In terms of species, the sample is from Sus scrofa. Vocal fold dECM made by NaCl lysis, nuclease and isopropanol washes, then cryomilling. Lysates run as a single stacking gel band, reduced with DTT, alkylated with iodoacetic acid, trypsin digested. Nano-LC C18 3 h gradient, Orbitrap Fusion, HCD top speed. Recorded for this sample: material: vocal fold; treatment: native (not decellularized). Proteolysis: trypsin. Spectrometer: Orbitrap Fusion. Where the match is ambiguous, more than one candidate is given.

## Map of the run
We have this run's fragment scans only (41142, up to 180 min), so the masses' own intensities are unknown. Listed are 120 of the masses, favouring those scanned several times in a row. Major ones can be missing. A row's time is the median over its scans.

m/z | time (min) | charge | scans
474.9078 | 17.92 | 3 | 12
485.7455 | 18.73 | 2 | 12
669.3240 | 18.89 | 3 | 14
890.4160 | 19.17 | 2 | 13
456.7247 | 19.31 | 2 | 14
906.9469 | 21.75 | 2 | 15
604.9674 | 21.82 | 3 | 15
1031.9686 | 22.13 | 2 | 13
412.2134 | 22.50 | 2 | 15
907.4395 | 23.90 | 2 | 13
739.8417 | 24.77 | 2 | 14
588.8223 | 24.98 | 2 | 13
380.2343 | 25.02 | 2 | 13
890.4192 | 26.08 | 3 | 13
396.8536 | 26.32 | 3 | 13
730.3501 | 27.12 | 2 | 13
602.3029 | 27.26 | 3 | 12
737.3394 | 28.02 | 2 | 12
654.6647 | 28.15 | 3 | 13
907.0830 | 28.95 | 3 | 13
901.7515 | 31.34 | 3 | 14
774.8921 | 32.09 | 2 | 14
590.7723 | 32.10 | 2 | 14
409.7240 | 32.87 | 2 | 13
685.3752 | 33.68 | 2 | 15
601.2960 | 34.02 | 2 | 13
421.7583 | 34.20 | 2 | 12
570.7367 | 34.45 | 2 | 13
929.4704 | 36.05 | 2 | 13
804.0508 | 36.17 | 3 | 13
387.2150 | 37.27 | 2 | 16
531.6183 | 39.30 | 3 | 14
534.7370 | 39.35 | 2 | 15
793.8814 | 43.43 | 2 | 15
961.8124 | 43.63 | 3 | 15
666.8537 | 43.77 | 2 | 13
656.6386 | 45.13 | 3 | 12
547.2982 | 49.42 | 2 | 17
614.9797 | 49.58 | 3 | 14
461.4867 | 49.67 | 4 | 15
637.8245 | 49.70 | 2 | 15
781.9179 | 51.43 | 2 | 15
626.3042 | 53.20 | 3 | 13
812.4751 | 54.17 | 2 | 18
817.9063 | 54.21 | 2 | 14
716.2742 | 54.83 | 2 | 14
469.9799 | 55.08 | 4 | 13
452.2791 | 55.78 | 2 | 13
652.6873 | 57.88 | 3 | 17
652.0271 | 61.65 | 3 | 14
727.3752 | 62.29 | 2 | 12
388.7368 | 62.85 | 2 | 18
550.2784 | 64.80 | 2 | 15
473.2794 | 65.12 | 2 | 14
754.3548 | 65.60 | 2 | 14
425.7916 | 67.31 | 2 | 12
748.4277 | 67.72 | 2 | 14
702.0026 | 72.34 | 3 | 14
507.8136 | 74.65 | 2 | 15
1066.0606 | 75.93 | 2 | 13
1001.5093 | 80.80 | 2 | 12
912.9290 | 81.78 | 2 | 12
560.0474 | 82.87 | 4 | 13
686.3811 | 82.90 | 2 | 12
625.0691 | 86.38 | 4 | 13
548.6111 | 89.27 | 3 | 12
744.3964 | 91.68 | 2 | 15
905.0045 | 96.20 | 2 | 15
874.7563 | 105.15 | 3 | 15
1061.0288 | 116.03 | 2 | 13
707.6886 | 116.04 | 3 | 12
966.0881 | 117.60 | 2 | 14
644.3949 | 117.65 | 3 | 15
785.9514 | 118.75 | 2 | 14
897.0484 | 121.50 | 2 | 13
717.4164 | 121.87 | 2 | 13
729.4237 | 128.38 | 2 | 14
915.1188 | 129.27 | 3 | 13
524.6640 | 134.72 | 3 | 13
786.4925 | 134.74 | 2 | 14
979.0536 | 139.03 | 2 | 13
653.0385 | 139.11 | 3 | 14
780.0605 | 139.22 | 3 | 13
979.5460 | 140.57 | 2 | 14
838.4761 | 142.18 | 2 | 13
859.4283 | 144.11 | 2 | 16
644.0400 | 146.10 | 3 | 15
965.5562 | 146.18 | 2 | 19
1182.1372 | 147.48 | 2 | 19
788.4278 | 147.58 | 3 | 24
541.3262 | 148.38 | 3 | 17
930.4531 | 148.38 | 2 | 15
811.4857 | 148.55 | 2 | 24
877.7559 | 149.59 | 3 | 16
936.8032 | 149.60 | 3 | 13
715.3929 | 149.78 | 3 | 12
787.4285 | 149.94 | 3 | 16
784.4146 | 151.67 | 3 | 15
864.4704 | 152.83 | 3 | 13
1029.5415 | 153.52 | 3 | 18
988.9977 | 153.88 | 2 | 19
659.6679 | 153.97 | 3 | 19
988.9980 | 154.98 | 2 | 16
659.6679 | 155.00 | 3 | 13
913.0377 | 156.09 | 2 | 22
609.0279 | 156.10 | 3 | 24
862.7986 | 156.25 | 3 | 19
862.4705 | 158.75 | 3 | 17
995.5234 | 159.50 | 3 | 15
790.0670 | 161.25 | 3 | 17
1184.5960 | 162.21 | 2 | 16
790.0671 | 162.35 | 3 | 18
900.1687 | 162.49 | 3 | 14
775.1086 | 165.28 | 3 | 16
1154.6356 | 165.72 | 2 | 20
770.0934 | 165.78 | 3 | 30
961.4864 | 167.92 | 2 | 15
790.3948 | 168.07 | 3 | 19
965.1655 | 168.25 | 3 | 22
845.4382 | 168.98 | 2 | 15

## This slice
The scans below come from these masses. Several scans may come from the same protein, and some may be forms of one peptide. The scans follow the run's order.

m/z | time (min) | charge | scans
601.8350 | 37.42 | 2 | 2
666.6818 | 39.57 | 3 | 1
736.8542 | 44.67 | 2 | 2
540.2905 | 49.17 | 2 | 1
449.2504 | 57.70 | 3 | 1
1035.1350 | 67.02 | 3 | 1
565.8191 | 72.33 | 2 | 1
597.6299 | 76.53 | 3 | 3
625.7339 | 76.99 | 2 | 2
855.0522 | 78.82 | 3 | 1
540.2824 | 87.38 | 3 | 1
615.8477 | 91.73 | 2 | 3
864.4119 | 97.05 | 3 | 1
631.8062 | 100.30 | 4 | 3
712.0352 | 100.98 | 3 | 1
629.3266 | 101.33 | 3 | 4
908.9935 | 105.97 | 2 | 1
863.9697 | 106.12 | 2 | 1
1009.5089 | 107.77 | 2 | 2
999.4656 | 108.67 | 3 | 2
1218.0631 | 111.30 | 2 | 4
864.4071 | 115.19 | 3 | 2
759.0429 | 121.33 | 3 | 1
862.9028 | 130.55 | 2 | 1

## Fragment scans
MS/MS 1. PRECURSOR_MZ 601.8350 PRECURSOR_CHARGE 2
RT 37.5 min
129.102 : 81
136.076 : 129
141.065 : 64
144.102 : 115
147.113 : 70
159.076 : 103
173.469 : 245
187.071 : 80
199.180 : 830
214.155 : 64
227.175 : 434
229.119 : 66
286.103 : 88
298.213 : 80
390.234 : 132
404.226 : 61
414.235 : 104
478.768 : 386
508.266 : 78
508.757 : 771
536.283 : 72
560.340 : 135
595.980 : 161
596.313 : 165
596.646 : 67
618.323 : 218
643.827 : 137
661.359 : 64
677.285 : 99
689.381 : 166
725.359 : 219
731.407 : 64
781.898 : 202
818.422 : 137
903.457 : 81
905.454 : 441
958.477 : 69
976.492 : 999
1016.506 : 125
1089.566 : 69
Proposed sequence: LLASEEGITAAK
Estimated confidence: confident
Interpreted peaks:
- y10, 976.492
- a2, 199.180
- y9, 905.454
- b2, 227.175
- y7, 689.381
- y8, 818.422
- y6, 560.340
- y4, 390.234
- int(AS), 159.076
- y1-H2O, 129.102
- int(EG), 187.071
- b3, 298.213
- y11-H2O(2+), 536.283
- y1, 147.113
- y10-H2O, 958.477
- y11, 1089.566
- int(AS-H2O), 141.065

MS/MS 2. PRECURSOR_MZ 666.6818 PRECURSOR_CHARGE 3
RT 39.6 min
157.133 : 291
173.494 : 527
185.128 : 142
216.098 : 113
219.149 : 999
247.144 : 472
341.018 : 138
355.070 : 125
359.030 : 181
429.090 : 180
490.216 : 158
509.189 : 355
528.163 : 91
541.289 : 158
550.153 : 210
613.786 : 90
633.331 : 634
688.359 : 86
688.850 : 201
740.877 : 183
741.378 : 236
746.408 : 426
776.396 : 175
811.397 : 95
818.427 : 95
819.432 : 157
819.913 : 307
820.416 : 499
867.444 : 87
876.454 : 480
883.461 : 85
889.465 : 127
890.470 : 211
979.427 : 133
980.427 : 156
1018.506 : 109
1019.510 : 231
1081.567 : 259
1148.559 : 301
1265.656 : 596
Proposed sequence: FVLSASQPSPTHPSSSIQK
Estimated confidence: probable
Interpreted peaks:
- a2, 219.149
- y12(2+), 633.331
- y12, 1265.656
- y16(2+)+i, 820.416
- y17(2+), 876.454
- b2, 247.144
- y7, 746.408
- y16(2+), 819.913
- y10, 1081.567
- y14(2+)+i, 741.378
- y13-NH3(2+), 688.850
- y14(2+), 740.877
- y15(2+), 776.396
- y10(2+), 541.289
- int(SQ), 216.098
- y16-NH3(2+), 811.397
- y17-H2O(2+), 867.444
- y13-H2O(2+), 688.359
- y8, 883.461

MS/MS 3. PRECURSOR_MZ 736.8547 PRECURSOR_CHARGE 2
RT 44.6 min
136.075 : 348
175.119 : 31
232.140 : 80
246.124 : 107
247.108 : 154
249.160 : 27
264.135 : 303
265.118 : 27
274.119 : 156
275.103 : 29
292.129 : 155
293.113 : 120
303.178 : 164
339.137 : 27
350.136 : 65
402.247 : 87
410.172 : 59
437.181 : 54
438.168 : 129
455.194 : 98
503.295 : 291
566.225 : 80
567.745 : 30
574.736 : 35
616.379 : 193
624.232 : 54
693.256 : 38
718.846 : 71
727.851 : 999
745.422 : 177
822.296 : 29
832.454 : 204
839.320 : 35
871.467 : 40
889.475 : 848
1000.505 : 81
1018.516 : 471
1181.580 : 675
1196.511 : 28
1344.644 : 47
Proposed sequence: QYYEGSEITVAGR
Estimated confidence: confident
Interpreted peaks:
- prec-H2O(2+), 727.851
- y9, 889.475
- y11, 1181.580
- y10, 1018.516
- imm(Y), 136.075
- a2, 264.135
- y5, 503.295
- y8, 832.454
- y6, 616.379
- y7, 745.422
- y3, 303.178
- b2-H2O, 274.119
- b2, 292.129
- b3-NH3, 438.168
- int(YE), 293.113
- b3, 455.194
- y4, 402.247
- y10-H2O, 1000.505
- b4-H2O, 566.225
- y2, 232.140
- int(YEG), 350.136
- b5-NH3, 624.232
- b3-H2O, 437.181
- y12, 1344.644
- y9-H2O, 871.467
- b7-H2O, 839.320
- y1, 175.119
- b2-NH3, 275.103
- int(YE-CO), 265.118

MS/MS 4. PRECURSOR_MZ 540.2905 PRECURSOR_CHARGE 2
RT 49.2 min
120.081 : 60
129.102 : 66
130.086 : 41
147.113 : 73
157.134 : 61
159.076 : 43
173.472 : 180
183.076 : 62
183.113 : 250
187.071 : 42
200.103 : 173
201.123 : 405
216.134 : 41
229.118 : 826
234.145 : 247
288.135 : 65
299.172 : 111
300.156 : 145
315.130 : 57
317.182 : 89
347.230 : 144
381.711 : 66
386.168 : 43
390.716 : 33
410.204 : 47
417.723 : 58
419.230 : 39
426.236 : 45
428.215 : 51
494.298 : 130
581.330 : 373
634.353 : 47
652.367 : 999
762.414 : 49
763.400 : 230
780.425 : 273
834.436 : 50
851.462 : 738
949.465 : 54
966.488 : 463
Proposed sequence: LDAQASFLSK
Estimated confidence: confident
Interpreted peaks:
- y6, 652.367
- b2, 229.118
- y8, 851.462
- y9, 966.488
- a2, 201.123
- y5, 581.330
- y7, 780.425
- y2, 234.145
- y7-NH3, 763.400
- int(AQ), 200.103
- b3, 300.156
- y3, 347.230
- y4, 494.298
- y1, 147.113
- y7-H2O(2+), 381.711
- y1-H2O, 129.102
- imm(F), 120.081
- y8-NH3(2+), 417.723
- int(DAQ), 315.130
- y9-NH3, 949.465
- b4, 428.215
- y8-NH3, 834.436
- y7-H2O, 762.414
- y6-H2O, 634.353
- b4-H2O, 410.204
- y8(2+), 426.236
- int(AS), 159.076
- int(DAQA), 386.168
- int(DA), 187.071
- y2-H2O, 216.134
- y1-NH3, 130.086
- int(ASFL), 419.230
- y7(2+), 390.716

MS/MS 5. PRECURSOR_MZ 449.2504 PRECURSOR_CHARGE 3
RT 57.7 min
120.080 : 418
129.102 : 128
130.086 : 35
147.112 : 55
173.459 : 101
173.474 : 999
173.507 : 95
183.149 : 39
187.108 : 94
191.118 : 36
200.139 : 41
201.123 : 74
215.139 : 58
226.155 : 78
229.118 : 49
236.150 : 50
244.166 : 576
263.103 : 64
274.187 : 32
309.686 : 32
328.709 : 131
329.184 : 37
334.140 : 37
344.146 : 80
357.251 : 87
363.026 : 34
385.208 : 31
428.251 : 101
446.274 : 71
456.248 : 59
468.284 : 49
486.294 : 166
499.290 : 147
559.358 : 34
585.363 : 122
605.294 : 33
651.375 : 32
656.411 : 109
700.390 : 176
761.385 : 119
Proposed sequence: AKEVAFDVEIPK
Estimated confidence: confident
Interpreted peaks:
- y2, 244.166
- imm(F), 120.080
- y6, 700.390
- y4, 486.294
- b5, 499.290
- y1-H2O, 129.102
- y5, 585.363
- b7, 761.385
- b4, 428.251
- y3, 357.251
- int(DVE), 344.146
- y2-H2O, 226.155
- int(EV-CO), 201.123
- int(FD), 263.103
- y1, 147.112
- int(EV), 229.118
- y4-H2O, 468.284
- b2, 200.139
- int(AFD), 334.140
- b3, 329.184
- y1-NH3, 130.086

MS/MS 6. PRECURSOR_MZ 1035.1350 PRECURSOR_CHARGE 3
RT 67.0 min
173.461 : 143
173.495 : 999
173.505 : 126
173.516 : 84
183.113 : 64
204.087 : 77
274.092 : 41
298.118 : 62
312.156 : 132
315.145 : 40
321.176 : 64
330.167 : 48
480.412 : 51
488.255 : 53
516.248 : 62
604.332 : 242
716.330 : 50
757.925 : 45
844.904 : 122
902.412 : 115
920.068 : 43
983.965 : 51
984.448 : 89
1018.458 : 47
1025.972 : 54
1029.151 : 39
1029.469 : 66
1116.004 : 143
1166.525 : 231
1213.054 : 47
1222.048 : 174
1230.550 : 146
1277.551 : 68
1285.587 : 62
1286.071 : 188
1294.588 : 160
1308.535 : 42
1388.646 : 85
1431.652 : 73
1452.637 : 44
Proposed sequence: VTEWQQTYTYDSGIHSGANTC(cm)VPSVSSK
Estimated confidence: probable
Interpreted peaks:
- y6, 604.332
- y22(2+), 1166.525
- y24-NH3(2+), 1286.071
- y23-NH3(2+), 1222.048
- y13, 1294.588
- y23(2+), 1230.550
- y21(2+), 1116.004
- b3-H2O, 312.156
- y17(2+), 844.904
- y18(2+), 902.412
- y14, 1431.652
- y13-NH3, 1277.551
- prec-NH3(3+), 1029.469
- b2-H2O, 183.113
- y3, 321.176
- b4, 516.248
- y24-H2O(2+), 1285.587
- y20-NH3(2+), 1025.972
- y14(2+), 716.330
- b3, 330.167
- b8-H2O, 1018.458
- int(WQ), 315.145

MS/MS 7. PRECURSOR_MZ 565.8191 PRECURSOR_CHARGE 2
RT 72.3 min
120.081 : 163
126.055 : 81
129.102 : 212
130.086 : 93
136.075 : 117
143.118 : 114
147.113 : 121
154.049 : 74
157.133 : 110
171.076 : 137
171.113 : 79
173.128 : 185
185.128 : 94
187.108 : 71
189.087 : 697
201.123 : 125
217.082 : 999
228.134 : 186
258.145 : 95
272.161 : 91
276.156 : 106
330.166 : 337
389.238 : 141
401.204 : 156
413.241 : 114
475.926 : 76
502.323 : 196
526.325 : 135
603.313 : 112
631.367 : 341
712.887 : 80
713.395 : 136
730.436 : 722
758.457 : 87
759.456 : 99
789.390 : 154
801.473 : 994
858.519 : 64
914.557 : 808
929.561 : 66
Proposed sequence: SELAVEILEK
Estimated confidence: confident
Interpreted peaks:
- b2, 217.082
- y7, 801.473
- y8, 914.557
- y6, 730.436
- a2, 189.087
- y5, 631.367
- b3, 330.166
- y1-H2O, 129.102
- y4, 502.323
- b4, 401.204
- y3, 389.238
- y1, 147.113
- int(ELAV), 413.241
- int(AV-CO), 143.118
- int(LA-CO), 157.133
- y2, 276.156
- y2-H2O, 258.145
- int(LA), 185.128
- y1-NH3, 130.086
- int(AV), 171.113

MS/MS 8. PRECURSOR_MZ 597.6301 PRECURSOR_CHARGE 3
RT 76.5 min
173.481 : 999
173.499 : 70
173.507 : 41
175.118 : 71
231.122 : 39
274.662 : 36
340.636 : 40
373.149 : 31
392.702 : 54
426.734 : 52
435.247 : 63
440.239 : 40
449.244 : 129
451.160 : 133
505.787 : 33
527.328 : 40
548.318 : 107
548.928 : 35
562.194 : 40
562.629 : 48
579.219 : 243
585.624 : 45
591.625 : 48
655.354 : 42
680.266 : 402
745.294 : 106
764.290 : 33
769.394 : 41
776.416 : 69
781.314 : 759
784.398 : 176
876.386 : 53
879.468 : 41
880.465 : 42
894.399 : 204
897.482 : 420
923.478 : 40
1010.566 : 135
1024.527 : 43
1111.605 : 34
Proposed sequence: KHFLEELLTTQC(cm)DR
Estimated confidence: confident
Interpreted peaks:
- y6, 781.314
- b7, 897.482
- y5, 680.266
- y4, 579.219
- y7, 894.399
- b6, 784.398
- b8, 1010.566
- y3, 451.160
- b7(2+), 449.244
- y1, 175.118
- b6(2+), 392.702
- y7-H2O, 876.386
- prec-H2O(3+), 591.625
- b5, 655.354
- b7-H2O+i, 880.465
- b7-H2O, 879.468
- b7-H2O(2+), 440.239
- y4-NH3, 562.194
- y5(2+), 340.636
- b9, 1111.605
- b8(2+), 505.787
- y6-NH3, 764.290

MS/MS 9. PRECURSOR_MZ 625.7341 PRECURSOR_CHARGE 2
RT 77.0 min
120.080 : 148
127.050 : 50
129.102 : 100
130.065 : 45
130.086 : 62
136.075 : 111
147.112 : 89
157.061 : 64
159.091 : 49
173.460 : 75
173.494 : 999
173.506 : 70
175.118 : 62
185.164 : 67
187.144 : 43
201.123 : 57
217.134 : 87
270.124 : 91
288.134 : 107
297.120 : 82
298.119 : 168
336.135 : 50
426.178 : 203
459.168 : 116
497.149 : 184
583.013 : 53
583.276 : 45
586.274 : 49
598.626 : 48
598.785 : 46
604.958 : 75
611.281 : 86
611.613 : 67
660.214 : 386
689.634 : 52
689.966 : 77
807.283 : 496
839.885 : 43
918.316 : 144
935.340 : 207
Proposed sequence: EWQFYC(cm)C(cm)R
Estimated confidence: confident
Interpreted peaks:
- y5, 807.283
- y4, 660.214
- y6, 935.340
- b3-H2O, 426.178
- y3, 497.149
- b2-H2O, 298.119
- imm(F), 120.080
- y6-NH3, 918.316
- imm(Y), 136.075
- a2, 288.134
- y1, 175.118
- y2, 336.135
- imm(W), 159.091

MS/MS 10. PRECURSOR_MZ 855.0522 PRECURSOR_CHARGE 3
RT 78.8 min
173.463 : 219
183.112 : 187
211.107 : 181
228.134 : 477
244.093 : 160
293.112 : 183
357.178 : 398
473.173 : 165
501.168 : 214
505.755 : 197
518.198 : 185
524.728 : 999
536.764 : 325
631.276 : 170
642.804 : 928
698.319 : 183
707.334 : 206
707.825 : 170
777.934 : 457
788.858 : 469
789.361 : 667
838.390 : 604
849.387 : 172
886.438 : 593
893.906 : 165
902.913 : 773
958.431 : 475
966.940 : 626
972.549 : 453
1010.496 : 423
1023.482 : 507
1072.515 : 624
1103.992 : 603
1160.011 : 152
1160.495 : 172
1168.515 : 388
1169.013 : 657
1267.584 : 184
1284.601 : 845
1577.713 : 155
Proposed sequence: LNEC(cm)LQEVYEPDWPGRDEANK
Estimated confidence: confident
Interpreted peaks:
- y11(2+), 642.804
- y11, 1284.601
- y15(2+), 902.913
- y13(2+)+i, 789.361
- y19(2+)+i, 1169.013
- y16(2+), 966.940
- y9, 1072.515
- y14(2+), 838.390
- y18(2+), 1103.992
- y8, 886.438
- y17(2+), 1023.482
- b2, 228.134
- y16-NH3(2+), 958.431
- y13(2+), 788.858
- b3, 357.178
- y19(2+), 1168.515
- y9(2+), 536.764
- b4-NH3, 501.168
- b4, 518.198
- y11-NH3, 1267.584
- int(YE), 293.112
- y12-H2O(2+), 698.319
- b2-NH3, 211.107
- prec-NH3(3+), 849.387
- b5, 631.276
- y15-H2O(2+), 893.906
- int(NE), 244.093
- y19-NH3(2+), 1160.011

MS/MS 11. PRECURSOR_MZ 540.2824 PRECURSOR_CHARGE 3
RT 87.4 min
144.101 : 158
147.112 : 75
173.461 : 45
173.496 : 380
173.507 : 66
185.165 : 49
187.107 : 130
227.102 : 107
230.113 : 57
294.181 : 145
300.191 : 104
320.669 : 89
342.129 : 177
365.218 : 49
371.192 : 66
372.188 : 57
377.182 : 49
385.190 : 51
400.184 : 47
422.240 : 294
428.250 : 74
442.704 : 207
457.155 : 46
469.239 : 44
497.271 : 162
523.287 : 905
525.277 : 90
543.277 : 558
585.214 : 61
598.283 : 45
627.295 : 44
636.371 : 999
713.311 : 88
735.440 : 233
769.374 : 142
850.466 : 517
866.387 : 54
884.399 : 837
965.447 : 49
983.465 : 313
Proposed sequence: LK(cm)GADPEDVITGAFK
Estimated confidence: likely
Interpreted peaks:
- y6, 636.371
- y5, 523.287
- b8, 884.399
- b5, 543.277
- y8, 850.466
- b9, 983.465
- y4, 422.240
- y7, 735.440
- b8(2+), 442.704
- int(DPE), 342.129
- y2, 294.181
- b7, 769.374
- int(PE), 227.102
- b2, 300.191
- b6(2+), 320.669
- y1, 147.112
- b4, 428.250
- int(TGA), 230.113
- b8-H2O, 866.387
- b7(2+), 385.190
- int(TGAF), 377.182
- y3, 365.218
- int(DPED), 457.155

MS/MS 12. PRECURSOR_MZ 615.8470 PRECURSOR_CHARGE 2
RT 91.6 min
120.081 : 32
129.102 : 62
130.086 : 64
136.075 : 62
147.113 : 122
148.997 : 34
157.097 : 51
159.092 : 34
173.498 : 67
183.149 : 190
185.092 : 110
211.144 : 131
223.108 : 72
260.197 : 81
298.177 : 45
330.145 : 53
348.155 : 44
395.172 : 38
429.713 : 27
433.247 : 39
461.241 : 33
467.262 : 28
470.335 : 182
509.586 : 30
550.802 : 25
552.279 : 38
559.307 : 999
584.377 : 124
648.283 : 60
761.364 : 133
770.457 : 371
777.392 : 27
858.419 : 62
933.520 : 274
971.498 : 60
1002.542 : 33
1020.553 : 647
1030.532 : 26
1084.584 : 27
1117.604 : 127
Proposed sequence: LPSYWNPLIK
Estimated confidence: confident
Interpreted peaks:
- y9(2+), 559.307
- y8, 1020.553
- y6, 770.457
- y7, 933.520
- a2, 183.149
- y4, 470.335
- b6, 761.364
- b2, 211.144
- y9, 1117.604
- y5, 584.377
- y1, 147.113
- int(PS), 185.092
- y2, 260.197
- y1-NH3, 130.086
- y1-H2O, 129.102
- imm(Y), 136.075
- b7, 858.419
- b8, 971.498
- int(PSYWN), 648.283
- int(PSY-H2O), 330.145
- int(PS-CO), 157.097
- b3, 298.177
- int(PSY), 348.155
- a4, 433.247
- imm(W), 159.092
- y8-H2O, 1002.542
- b4, 461.241
- y7(2+), 467.262
- b9, 1084.584

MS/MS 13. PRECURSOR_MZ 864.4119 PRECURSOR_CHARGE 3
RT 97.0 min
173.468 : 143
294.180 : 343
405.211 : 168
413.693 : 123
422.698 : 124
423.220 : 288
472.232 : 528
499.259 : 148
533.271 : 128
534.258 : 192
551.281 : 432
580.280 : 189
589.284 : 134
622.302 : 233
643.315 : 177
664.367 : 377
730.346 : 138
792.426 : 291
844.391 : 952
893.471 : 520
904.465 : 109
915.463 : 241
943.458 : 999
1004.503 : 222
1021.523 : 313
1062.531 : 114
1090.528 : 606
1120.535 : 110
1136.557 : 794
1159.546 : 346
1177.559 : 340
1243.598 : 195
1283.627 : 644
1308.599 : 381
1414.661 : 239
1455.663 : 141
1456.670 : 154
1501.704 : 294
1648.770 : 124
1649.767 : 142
Proposed sequence: RAAAEGSSNVFSMFDQTQIQEFK
Estimated confidence: confident
Interpreted peaks:
- b10, 943.458
- b9, 844.391
- y9, 1136.557
- y10, 1283.627
- b11, 1090.528
- b10(2+), 472.232
- y7, 893.471
- y4, 551.281
- b13, 1308.599
- y5, 664.367
- b12-H2O, 1159.546
- y2, 294.180
- b12, 1177.559
- y8, 1021.523
- y12, 1501.704
- y6, 792.426
- y3, 423.220
- a10, 915.463
- y11, 1414.661
- y8-NH3, 1004.503
- y4-NH3, 534.258
- b12-H2O(2+), 580.280
- b7, 643.315
- y3-H2O, 405.211
- b14+i, 1456.670
- b5, 499.259
- y13+i, 1649.767
- b14, 1455.663
- b8, 730.346
- b12(2+), 589.284
- y4-H2O, 533.271
- b9(2+), 422.698
- y13, 1648.770
- b9-H2O(2+), 413.693
- a11, 1062.531

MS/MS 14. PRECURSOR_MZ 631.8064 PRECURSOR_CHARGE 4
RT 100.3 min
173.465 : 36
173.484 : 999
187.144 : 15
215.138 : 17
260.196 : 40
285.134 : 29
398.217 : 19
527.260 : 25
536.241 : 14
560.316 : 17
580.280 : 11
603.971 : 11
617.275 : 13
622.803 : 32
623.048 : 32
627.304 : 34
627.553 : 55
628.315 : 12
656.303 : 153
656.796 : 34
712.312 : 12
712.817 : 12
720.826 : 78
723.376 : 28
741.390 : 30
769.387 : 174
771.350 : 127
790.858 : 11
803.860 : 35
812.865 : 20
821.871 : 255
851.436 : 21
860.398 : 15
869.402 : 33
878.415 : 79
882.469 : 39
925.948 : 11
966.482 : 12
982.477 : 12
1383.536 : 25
Proposed sequence: HFLEELLTTQC(cm)DRFSQEEIK
Estimated confidence: confident
Interpreted peaks:
- y13(2+), 821.871
- b6, 769.387
- b5, 656.303
- y12(2+), 771.350
- y14(2+), 878.415
- y11(2+), 720.826
- prec-NH3(4+), 627.553
- y2, 260.196
- b7, 882.469
- y10(2+), 656.796
- prec-H2O(4+), 627.304
- y14-H2O(2+), 869.402
- a6, 741.390
- b2, 285.134
- b4, 527.260
- y13-H2O(2+), 812.865
- b3, 398.217
- int(LT), 215.138
- int(LT-CO), 187.144
- y11-NH3(2+)+i, 712.817
- y11-NH3(2+), 712.312
- y15-H2O(2+), 925.948

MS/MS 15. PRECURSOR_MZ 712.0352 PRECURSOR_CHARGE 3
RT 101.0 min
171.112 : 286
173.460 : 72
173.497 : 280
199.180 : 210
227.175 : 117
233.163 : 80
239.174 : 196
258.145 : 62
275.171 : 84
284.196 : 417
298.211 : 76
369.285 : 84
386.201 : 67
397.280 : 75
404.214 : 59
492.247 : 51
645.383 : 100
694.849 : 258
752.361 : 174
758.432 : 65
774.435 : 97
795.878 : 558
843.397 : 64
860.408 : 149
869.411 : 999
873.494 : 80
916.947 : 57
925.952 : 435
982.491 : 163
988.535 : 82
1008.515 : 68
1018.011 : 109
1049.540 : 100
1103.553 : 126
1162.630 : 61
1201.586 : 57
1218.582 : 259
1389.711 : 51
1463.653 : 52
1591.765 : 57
Proposed sequence: VALLFSDGLDDDVEKLEQK
Estimated confidence: confident
Interpreted peaks:
- y15(2+), 869.411
- y14(2+), 795.878
- y16(2+), 925.952
- b3, 284.196
- b2, 171.112
- y10, 1218.582
- y12(2+), 694.849
- int(LL-CO), 199.180
- y13(2+), 752.361
- y17(2+), 982.491
- y15-H2O(2+), 860.408
- y9, 1103.553
- int(LL), 227.175
- y18(2+), 1018.011
- y5, 645.383
- y6, 774.435
- y2, 275.171
- a4, 369.285
- y8, 988.535
- y7, 873.494
- int(ALL), 298.211
- b4, 397.280
- y3-H2O, 386.201
- y2-NH3, 258.145
- y3, 404.214
- y16-H2O(2+), 916.947

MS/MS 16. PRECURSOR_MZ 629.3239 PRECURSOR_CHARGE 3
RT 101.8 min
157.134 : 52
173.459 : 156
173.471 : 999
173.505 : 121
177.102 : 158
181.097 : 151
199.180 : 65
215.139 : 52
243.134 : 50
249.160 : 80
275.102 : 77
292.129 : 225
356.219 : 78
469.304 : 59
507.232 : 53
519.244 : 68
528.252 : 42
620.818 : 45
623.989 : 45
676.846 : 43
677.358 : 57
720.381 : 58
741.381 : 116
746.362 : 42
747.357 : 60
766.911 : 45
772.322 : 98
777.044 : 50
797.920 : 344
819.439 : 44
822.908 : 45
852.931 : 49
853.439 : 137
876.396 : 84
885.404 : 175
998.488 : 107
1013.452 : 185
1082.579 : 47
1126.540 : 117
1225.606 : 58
Proposed sequence: YQIELLLHELDDQEK
Estimated confidence: confident
Interpreted peaks:
- y13(2+), 797.920
- b2, 292.129
- y8, 1013.452
- y14-NH3(2+), 853.439
- y9, 1126.540
- y12(2+), 741.381
- y7, 876.396
- int(IEL), 356.219
- b2-NH3, 275.102
- y4, 519.244
- y6, 747.357
- int(IELL), 469.304
- y8(2+), 507.232

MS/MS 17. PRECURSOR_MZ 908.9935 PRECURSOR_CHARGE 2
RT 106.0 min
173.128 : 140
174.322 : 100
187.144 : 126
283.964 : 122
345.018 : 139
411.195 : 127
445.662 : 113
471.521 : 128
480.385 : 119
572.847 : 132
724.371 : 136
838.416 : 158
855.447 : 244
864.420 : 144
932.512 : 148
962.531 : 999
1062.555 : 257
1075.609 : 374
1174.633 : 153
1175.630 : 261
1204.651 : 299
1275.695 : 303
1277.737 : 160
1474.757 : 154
Proposed sequence: SLGGGGLAEIPGLSVNFTK
Estimated confidence: possible
Interpreted peaks:
- y9, 962.531
- y10, 1075.609
- y12, 1275.695
- y11, 1204.651
- b10, 855.447
- a2, 173.128
- b9-H2O, 724.371
- b6-H2O, 411.195

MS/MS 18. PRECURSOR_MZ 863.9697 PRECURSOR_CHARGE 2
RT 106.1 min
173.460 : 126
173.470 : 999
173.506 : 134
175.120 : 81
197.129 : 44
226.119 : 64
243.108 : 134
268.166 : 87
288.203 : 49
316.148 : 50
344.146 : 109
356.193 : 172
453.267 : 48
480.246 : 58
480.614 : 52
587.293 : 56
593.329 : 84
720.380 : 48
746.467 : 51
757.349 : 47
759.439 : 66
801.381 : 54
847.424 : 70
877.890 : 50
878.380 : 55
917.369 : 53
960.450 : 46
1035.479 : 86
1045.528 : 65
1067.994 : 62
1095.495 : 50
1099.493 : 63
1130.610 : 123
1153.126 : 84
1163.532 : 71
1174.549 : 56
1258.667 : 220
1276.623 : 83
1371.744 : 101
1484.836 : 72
Proposed sequence: NQLLQEELETLQLR
Estimated confidence: confident
Interpreted peaks:
- y10, 1258.667
- b3, 356.193
- b2, 243.108
- y9, 1130.610
- y11, 1371.744
- y1, 175.120
- y12, 1484.836
- y6, 759.439
- y2, 288.203

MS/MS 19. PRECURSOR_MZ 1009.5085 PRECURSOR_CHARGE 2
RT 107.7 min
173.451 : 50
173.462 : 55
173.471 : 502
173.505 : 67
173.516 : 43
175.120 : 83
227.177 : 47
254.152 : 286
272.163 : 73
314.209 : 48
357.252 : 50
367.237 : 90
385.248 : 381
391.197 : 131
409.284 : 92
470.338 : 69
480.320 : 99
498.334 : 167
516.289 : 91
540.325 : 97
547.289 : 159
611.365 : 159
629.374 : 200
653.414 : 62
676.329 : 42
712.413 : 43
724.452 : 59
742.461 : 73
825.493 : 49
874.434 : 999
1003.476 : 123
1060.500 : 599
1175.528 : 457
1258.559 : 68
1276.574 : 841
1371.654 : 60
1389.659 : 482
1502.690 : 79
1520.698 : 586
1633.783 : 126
Proposed sequence: ASILIMLTDGEPTEGVTDR
Estimated confidence: confident
Interpreted peaks:
- y8, 874.434
- y12, 1276.574
- y10, 1060.500
- y14, 1520.698
- y13, 1389.659
- y11, 1175.528
- b4, 385.248
- b3-H2O, 254.152
- b6, 629.374
- b5, 498.334
- b6-H2O, 611.365
- y5, 547.289
- y3, 391.197
- y15, 1633.783
- y9, 1003.476
- b5-H2O, 480.320
- b4-H2O, 367.237
- y1, 175.120
- y14-H2O, 1502.690
- b7, 742.461
- b3, 272.163
- a5, 470.338
- y12-H2O, 1258.559
- y13-H2O, 1371.654
- b7-H2O, 724.452
- a4, 357.252
- b8-H2O, 825.493
- int(SIL), 314.209
- int(IL), 227.177
- y6, 676.329

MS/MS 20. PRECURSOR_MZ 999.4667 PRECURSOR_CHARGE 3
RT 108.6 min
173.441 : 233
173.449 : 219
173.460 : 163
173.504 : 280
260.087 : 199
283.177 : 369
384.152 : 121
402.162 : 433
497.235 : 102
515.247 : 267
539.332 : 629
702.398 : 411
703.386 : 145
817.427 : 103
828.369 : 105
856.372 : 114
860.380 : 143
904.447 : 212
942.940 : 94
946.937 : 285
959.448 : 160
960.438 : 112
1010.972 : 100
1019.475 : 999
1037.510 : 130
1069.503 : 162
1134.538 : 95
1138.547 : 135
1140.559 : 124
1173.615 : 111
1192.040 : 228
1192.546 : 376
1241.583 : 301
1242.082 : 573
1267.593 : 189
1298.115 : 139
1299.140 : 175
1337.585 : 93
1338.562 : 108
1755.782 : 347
Proposed sequence: SGDAAIVDMVPGKPMC(cm)VESFSDYPPLGR
Estimated confidence: confident
Interpreted peaks:
- y18(2+), 1019.475
- y5, 539.332
- y22(2+)+i, 1242.082
- b5, 402.162
- y6, 702.398
- y21(2+)+i, 1192.546
- int(PGK), 283.177
- y15, 1755.782
- y22(2+), 1241.583
- b6, 515.247
- y21(2+), 1192.040
- y8, 904.447
- b3, 260.087
- y11, 1267.593
- b10, 959.448
- b9, 860.380
- y23(2+), 1298.115
- y10, 1138.547
- b5-H2O, 384.152
- y7, 817.427
- b6-H2O, 497.235
- y18-NH3(2+), 1010.972
- y20(2+), 1134.538

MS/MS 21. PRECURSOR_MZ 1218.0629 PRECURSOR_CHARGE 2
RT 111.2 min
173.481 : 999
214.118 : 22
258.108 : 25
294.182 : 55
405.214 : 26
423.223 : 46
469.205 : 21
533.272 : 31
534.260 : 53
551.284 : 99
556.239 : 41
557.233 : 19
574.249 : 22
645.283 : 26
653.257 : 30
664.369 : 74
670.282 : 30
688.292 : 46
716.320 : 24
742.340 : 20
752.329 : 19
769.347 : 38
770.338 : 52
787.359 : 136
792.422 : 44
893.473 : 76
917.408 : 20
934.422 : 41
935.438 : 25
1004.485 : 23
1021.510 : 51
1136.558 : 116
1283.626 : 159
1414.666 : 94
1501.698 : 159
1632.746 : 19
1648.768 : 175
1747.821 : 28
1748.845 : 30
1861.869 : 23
Compared with scan 13, the neutral mass is about 156.10 Da lighter. Recurring here: that scan's y5, y6, y7, y9, y10, y11, y12 and y13. Shifted by that mass: that scan's b8 to 574.249 (b7 here), b9 to 688.292 (b8 here), b10 to 787.359 (b9 here), b11 to 934.422 (b10 here).
Proposed sequence: AAAEGSSNVFSMFDQTQIQEFK
Estimated confidence: confident
Interpreted peaks:
- y13, 1648.768
- y12, 1501.698
- y10, 1283.626
- b9, 787.359
- y9, 1136.558
- y4, 551.284
- y11, 1414.666
- y7, 893.473
- y5, 664.369
- y2, 294.182
- y4-NH3, 534.260
- b9-NH3, 770.338
- y3, 423.223
- b8, 688.292
- y6, 792.422
- b7-H2O, 556.239
- b10, 934.422
- b9-H2O, 769.347
- y4-H2O, 533.272
- b8-H2O, 670.282
- y14, 1747.821
- y3-H2O, 405.214
- int(QE), 258.108
- y15, 1861.869
- b7, 574.249
- b3, 214.118
- b6-H2O, 469.205
- b10-NH3, 917.408
- y12-H2O(2+), 742.340

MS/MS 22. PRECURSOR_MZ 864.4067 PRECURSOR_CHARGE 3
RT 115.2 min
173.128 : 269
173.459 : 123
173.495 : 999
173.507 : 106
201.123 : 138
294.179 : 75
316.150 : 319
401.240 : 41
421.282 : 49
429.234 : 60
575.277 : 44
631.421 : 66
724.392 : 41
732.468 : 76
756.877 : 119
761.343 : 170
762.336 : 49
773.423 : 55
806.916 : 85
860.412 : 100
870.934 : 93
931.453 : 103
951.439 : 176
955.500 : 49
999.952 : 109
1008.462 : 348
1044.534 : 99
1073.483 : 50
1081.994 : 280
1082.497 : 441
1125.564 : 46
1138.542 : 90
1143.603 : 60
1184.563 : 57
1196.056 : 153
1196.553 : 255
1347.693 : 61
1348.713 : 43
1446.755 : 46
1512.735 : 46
Proposed sequence: SLDLFNC(cm)EVTNLNDYRENVFK
Estimated confidence: confident
Interpreted peaks:
- y17(2+)+i, 1082.497
- y16(2+), 1008.462
- b3, 316.150
- y17(2+), 1081.994
- a2, 173.128
- y19(2+)+i, 1196.553
- y15(2+), 951.439
- y19(2+), 1196.056
- b2, 201.123
- y12(2+), 756.877
- y16-NH3(2+), 999.952
- y14(2+), 870.934
- y18(2+), 1138.542
- y2, 294.179
- b4, 429.234
- y9, 1184.563
- y17-NH3(2+), 1073.483
- y7, 955.500
- y12, 1512.735
- a4, 401.240
Probable second peptide in the scan: LPPLPITPGM(ox)EGAGVVIAVGEGVEDR/3 at m/z 863.79, with b4 421.282, y5 575.277, b6 631.421, b7 732.468, y7 761.343, y8 860.412, y9 931.453, y10 1044.534, y11 1143.603, b14 1347.693

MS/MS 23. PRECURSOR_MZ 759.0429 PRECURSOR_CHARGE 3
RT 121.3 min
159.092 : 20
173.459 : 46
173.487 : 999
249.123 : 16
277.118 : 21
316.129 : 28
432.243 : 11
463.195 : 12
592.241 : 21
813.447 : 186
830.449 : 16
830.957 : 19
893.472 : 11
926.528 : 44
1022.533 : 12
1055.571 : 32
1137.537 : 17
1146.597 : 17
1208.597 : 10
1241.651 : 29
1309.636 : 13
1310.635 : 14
Proposed sequence: TAFISDFAITADENTFVGDIK
Estimated confidence: probable
Interpreted peaks:
- y10, 1137.537
- y12+i, 1310.635
- y12, 1309.636
- y9, 1022.533
- y8, 893.472
- y4, 432.243
- y11, 1208.597

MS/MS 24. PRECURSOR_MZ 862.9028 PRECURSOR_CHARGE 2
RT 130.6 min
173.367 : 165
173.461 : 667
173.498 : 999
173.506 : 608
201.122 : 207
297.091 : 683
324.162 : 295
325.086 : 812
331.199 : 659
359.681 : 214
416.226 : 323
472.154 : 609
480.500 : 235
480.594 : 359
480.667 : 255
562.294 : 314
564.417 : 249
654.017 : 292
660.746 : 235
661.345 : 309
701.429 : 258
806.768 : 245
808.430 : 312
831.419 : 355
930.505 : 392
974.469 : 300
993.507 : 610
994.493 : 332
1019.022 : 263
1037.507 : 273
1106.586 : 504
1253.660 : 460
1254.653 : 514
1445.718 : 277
Proposed sequence: C(cm)YFFLNAFVDTAQK
Estimated confidence: probable
Interpreted peaks:
- b2, 325.086
- a2, 297.091
- y9, 993.507
- b3, 472.154
- y11+i, 1254.653
- y10, 1106.586
- y11, 1253.660
- y7, 808.430
- y6, 661.345

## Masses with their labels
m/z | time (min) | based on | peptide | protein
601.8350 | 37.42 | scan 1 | LLASEEGITAAK | MYOM1
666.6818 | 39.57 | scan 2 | FVLSASQPSPTHPSSSIQK | ITIH1
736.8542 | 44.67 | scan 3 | QYYEGSEITVAGR | ITIH1
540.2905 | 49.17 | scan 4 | LDAQASFLSK | ITIH1
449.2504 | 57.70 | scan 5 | AKEVAFDVEIPK | a variant or close relative of ITIH1
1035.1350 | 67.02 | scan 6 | VTEWQQTYTYDSGIHSGANTC(cm)VPSVSSK | Jup
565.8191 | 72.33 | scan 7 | SELAVEILEK | MYOM1
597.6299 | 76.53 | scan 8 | KHFLEELLTTQC(cm)DR | HUMMLC2B
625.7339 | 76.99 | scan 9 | EWQFYC(cm)C(cm)R | DPT
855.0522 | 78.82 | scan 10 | LNEC(cm)LQEVYEPDWPGRDEANK | Myc box-dependent-interacting protein 1 isoform X10 (A0A480SLK3)
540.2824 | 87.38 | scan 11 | LK(cm)GADPEDVITGAFK (uncertain) | HUMMLC2B, if the peptide is right
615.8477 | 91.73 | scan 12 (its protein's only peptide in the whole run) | LPSYWNPLIK | Uncharacterized protein (A0A8D0NN68) (rests on one peptide)
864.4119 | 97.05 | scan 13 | RAAAEGSSNVFSMFDQTQIQEFK | HUMMLC2B
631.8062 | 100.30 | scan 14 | HFLEELLTTQC(cm)DRFSQEEIK | HUMMLC2B
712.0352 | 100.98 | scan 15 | VALLFSDGLDDDVEKLEQK | COL6A6
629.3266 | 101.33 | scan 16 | YQIELLLHELDDQEK | PPL
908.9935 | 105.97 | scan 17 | SLGGGGLAEIPGLSVNFTK (uncertain) | Peroxisomal multifunctional enzyme type 2 (A0A8D1VGU5), if the peptide is right
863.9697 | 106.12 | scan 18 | NQLLQEELETLQLR | PPL
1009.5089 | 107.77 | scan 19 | ASILIMLTDGEPTEGVTDR | ITIH1
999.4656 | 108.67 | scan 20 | SGDAAIVDMVPGKPMC(cm)VESFSDYPPLGR | EEF1A
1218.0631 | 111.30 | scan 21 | AAAEGSSNVFSMFDQTQIQEFK | HUMMLC2B
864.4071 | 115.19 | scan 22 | SLDLFNC(cm)EVTNLNDYRENVFK | Acidic leucine-rich nuclear phosphoprotein 32 family member (A0A8D1T3A8)
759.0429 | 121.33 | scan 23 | TAFISDFAITADENTFVGDIK | ITIH1
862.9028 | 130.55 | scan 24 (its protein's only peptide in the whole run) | C(cm)YFFLNAFVDTAQK | Bleomycin hydrolase (A0A481BM67) (rests on one peptide)

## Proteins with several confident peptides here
- Scans 1 and 7: 2 peptides of Myomesin-1 (MYOM1, A0A5G2RCH7). These scans cover residues 175-186 and 1119-1128 of its 1559 residues.
- Scans 2, 3, 4, 5, 19 and 23: 6 peptides of Inter-alpha-trypsin inhibitor heavy chain H1 (ITIH1, Q29052) or of its close relatives.
- Scans 8, 13, 14 and 21: 4 peptides of HUMMLC2B (HUMMLC2B, A1XQT5). These scans cover residues 9-31 and 117-137 of its 169 residues. Scan 11 may belong here too.
- Scans 16 and 18: 2 peptides of Periplakin (PPL, F1RK90). These scans cover residues 525-539 and 1133-1146 of its 1925 residues.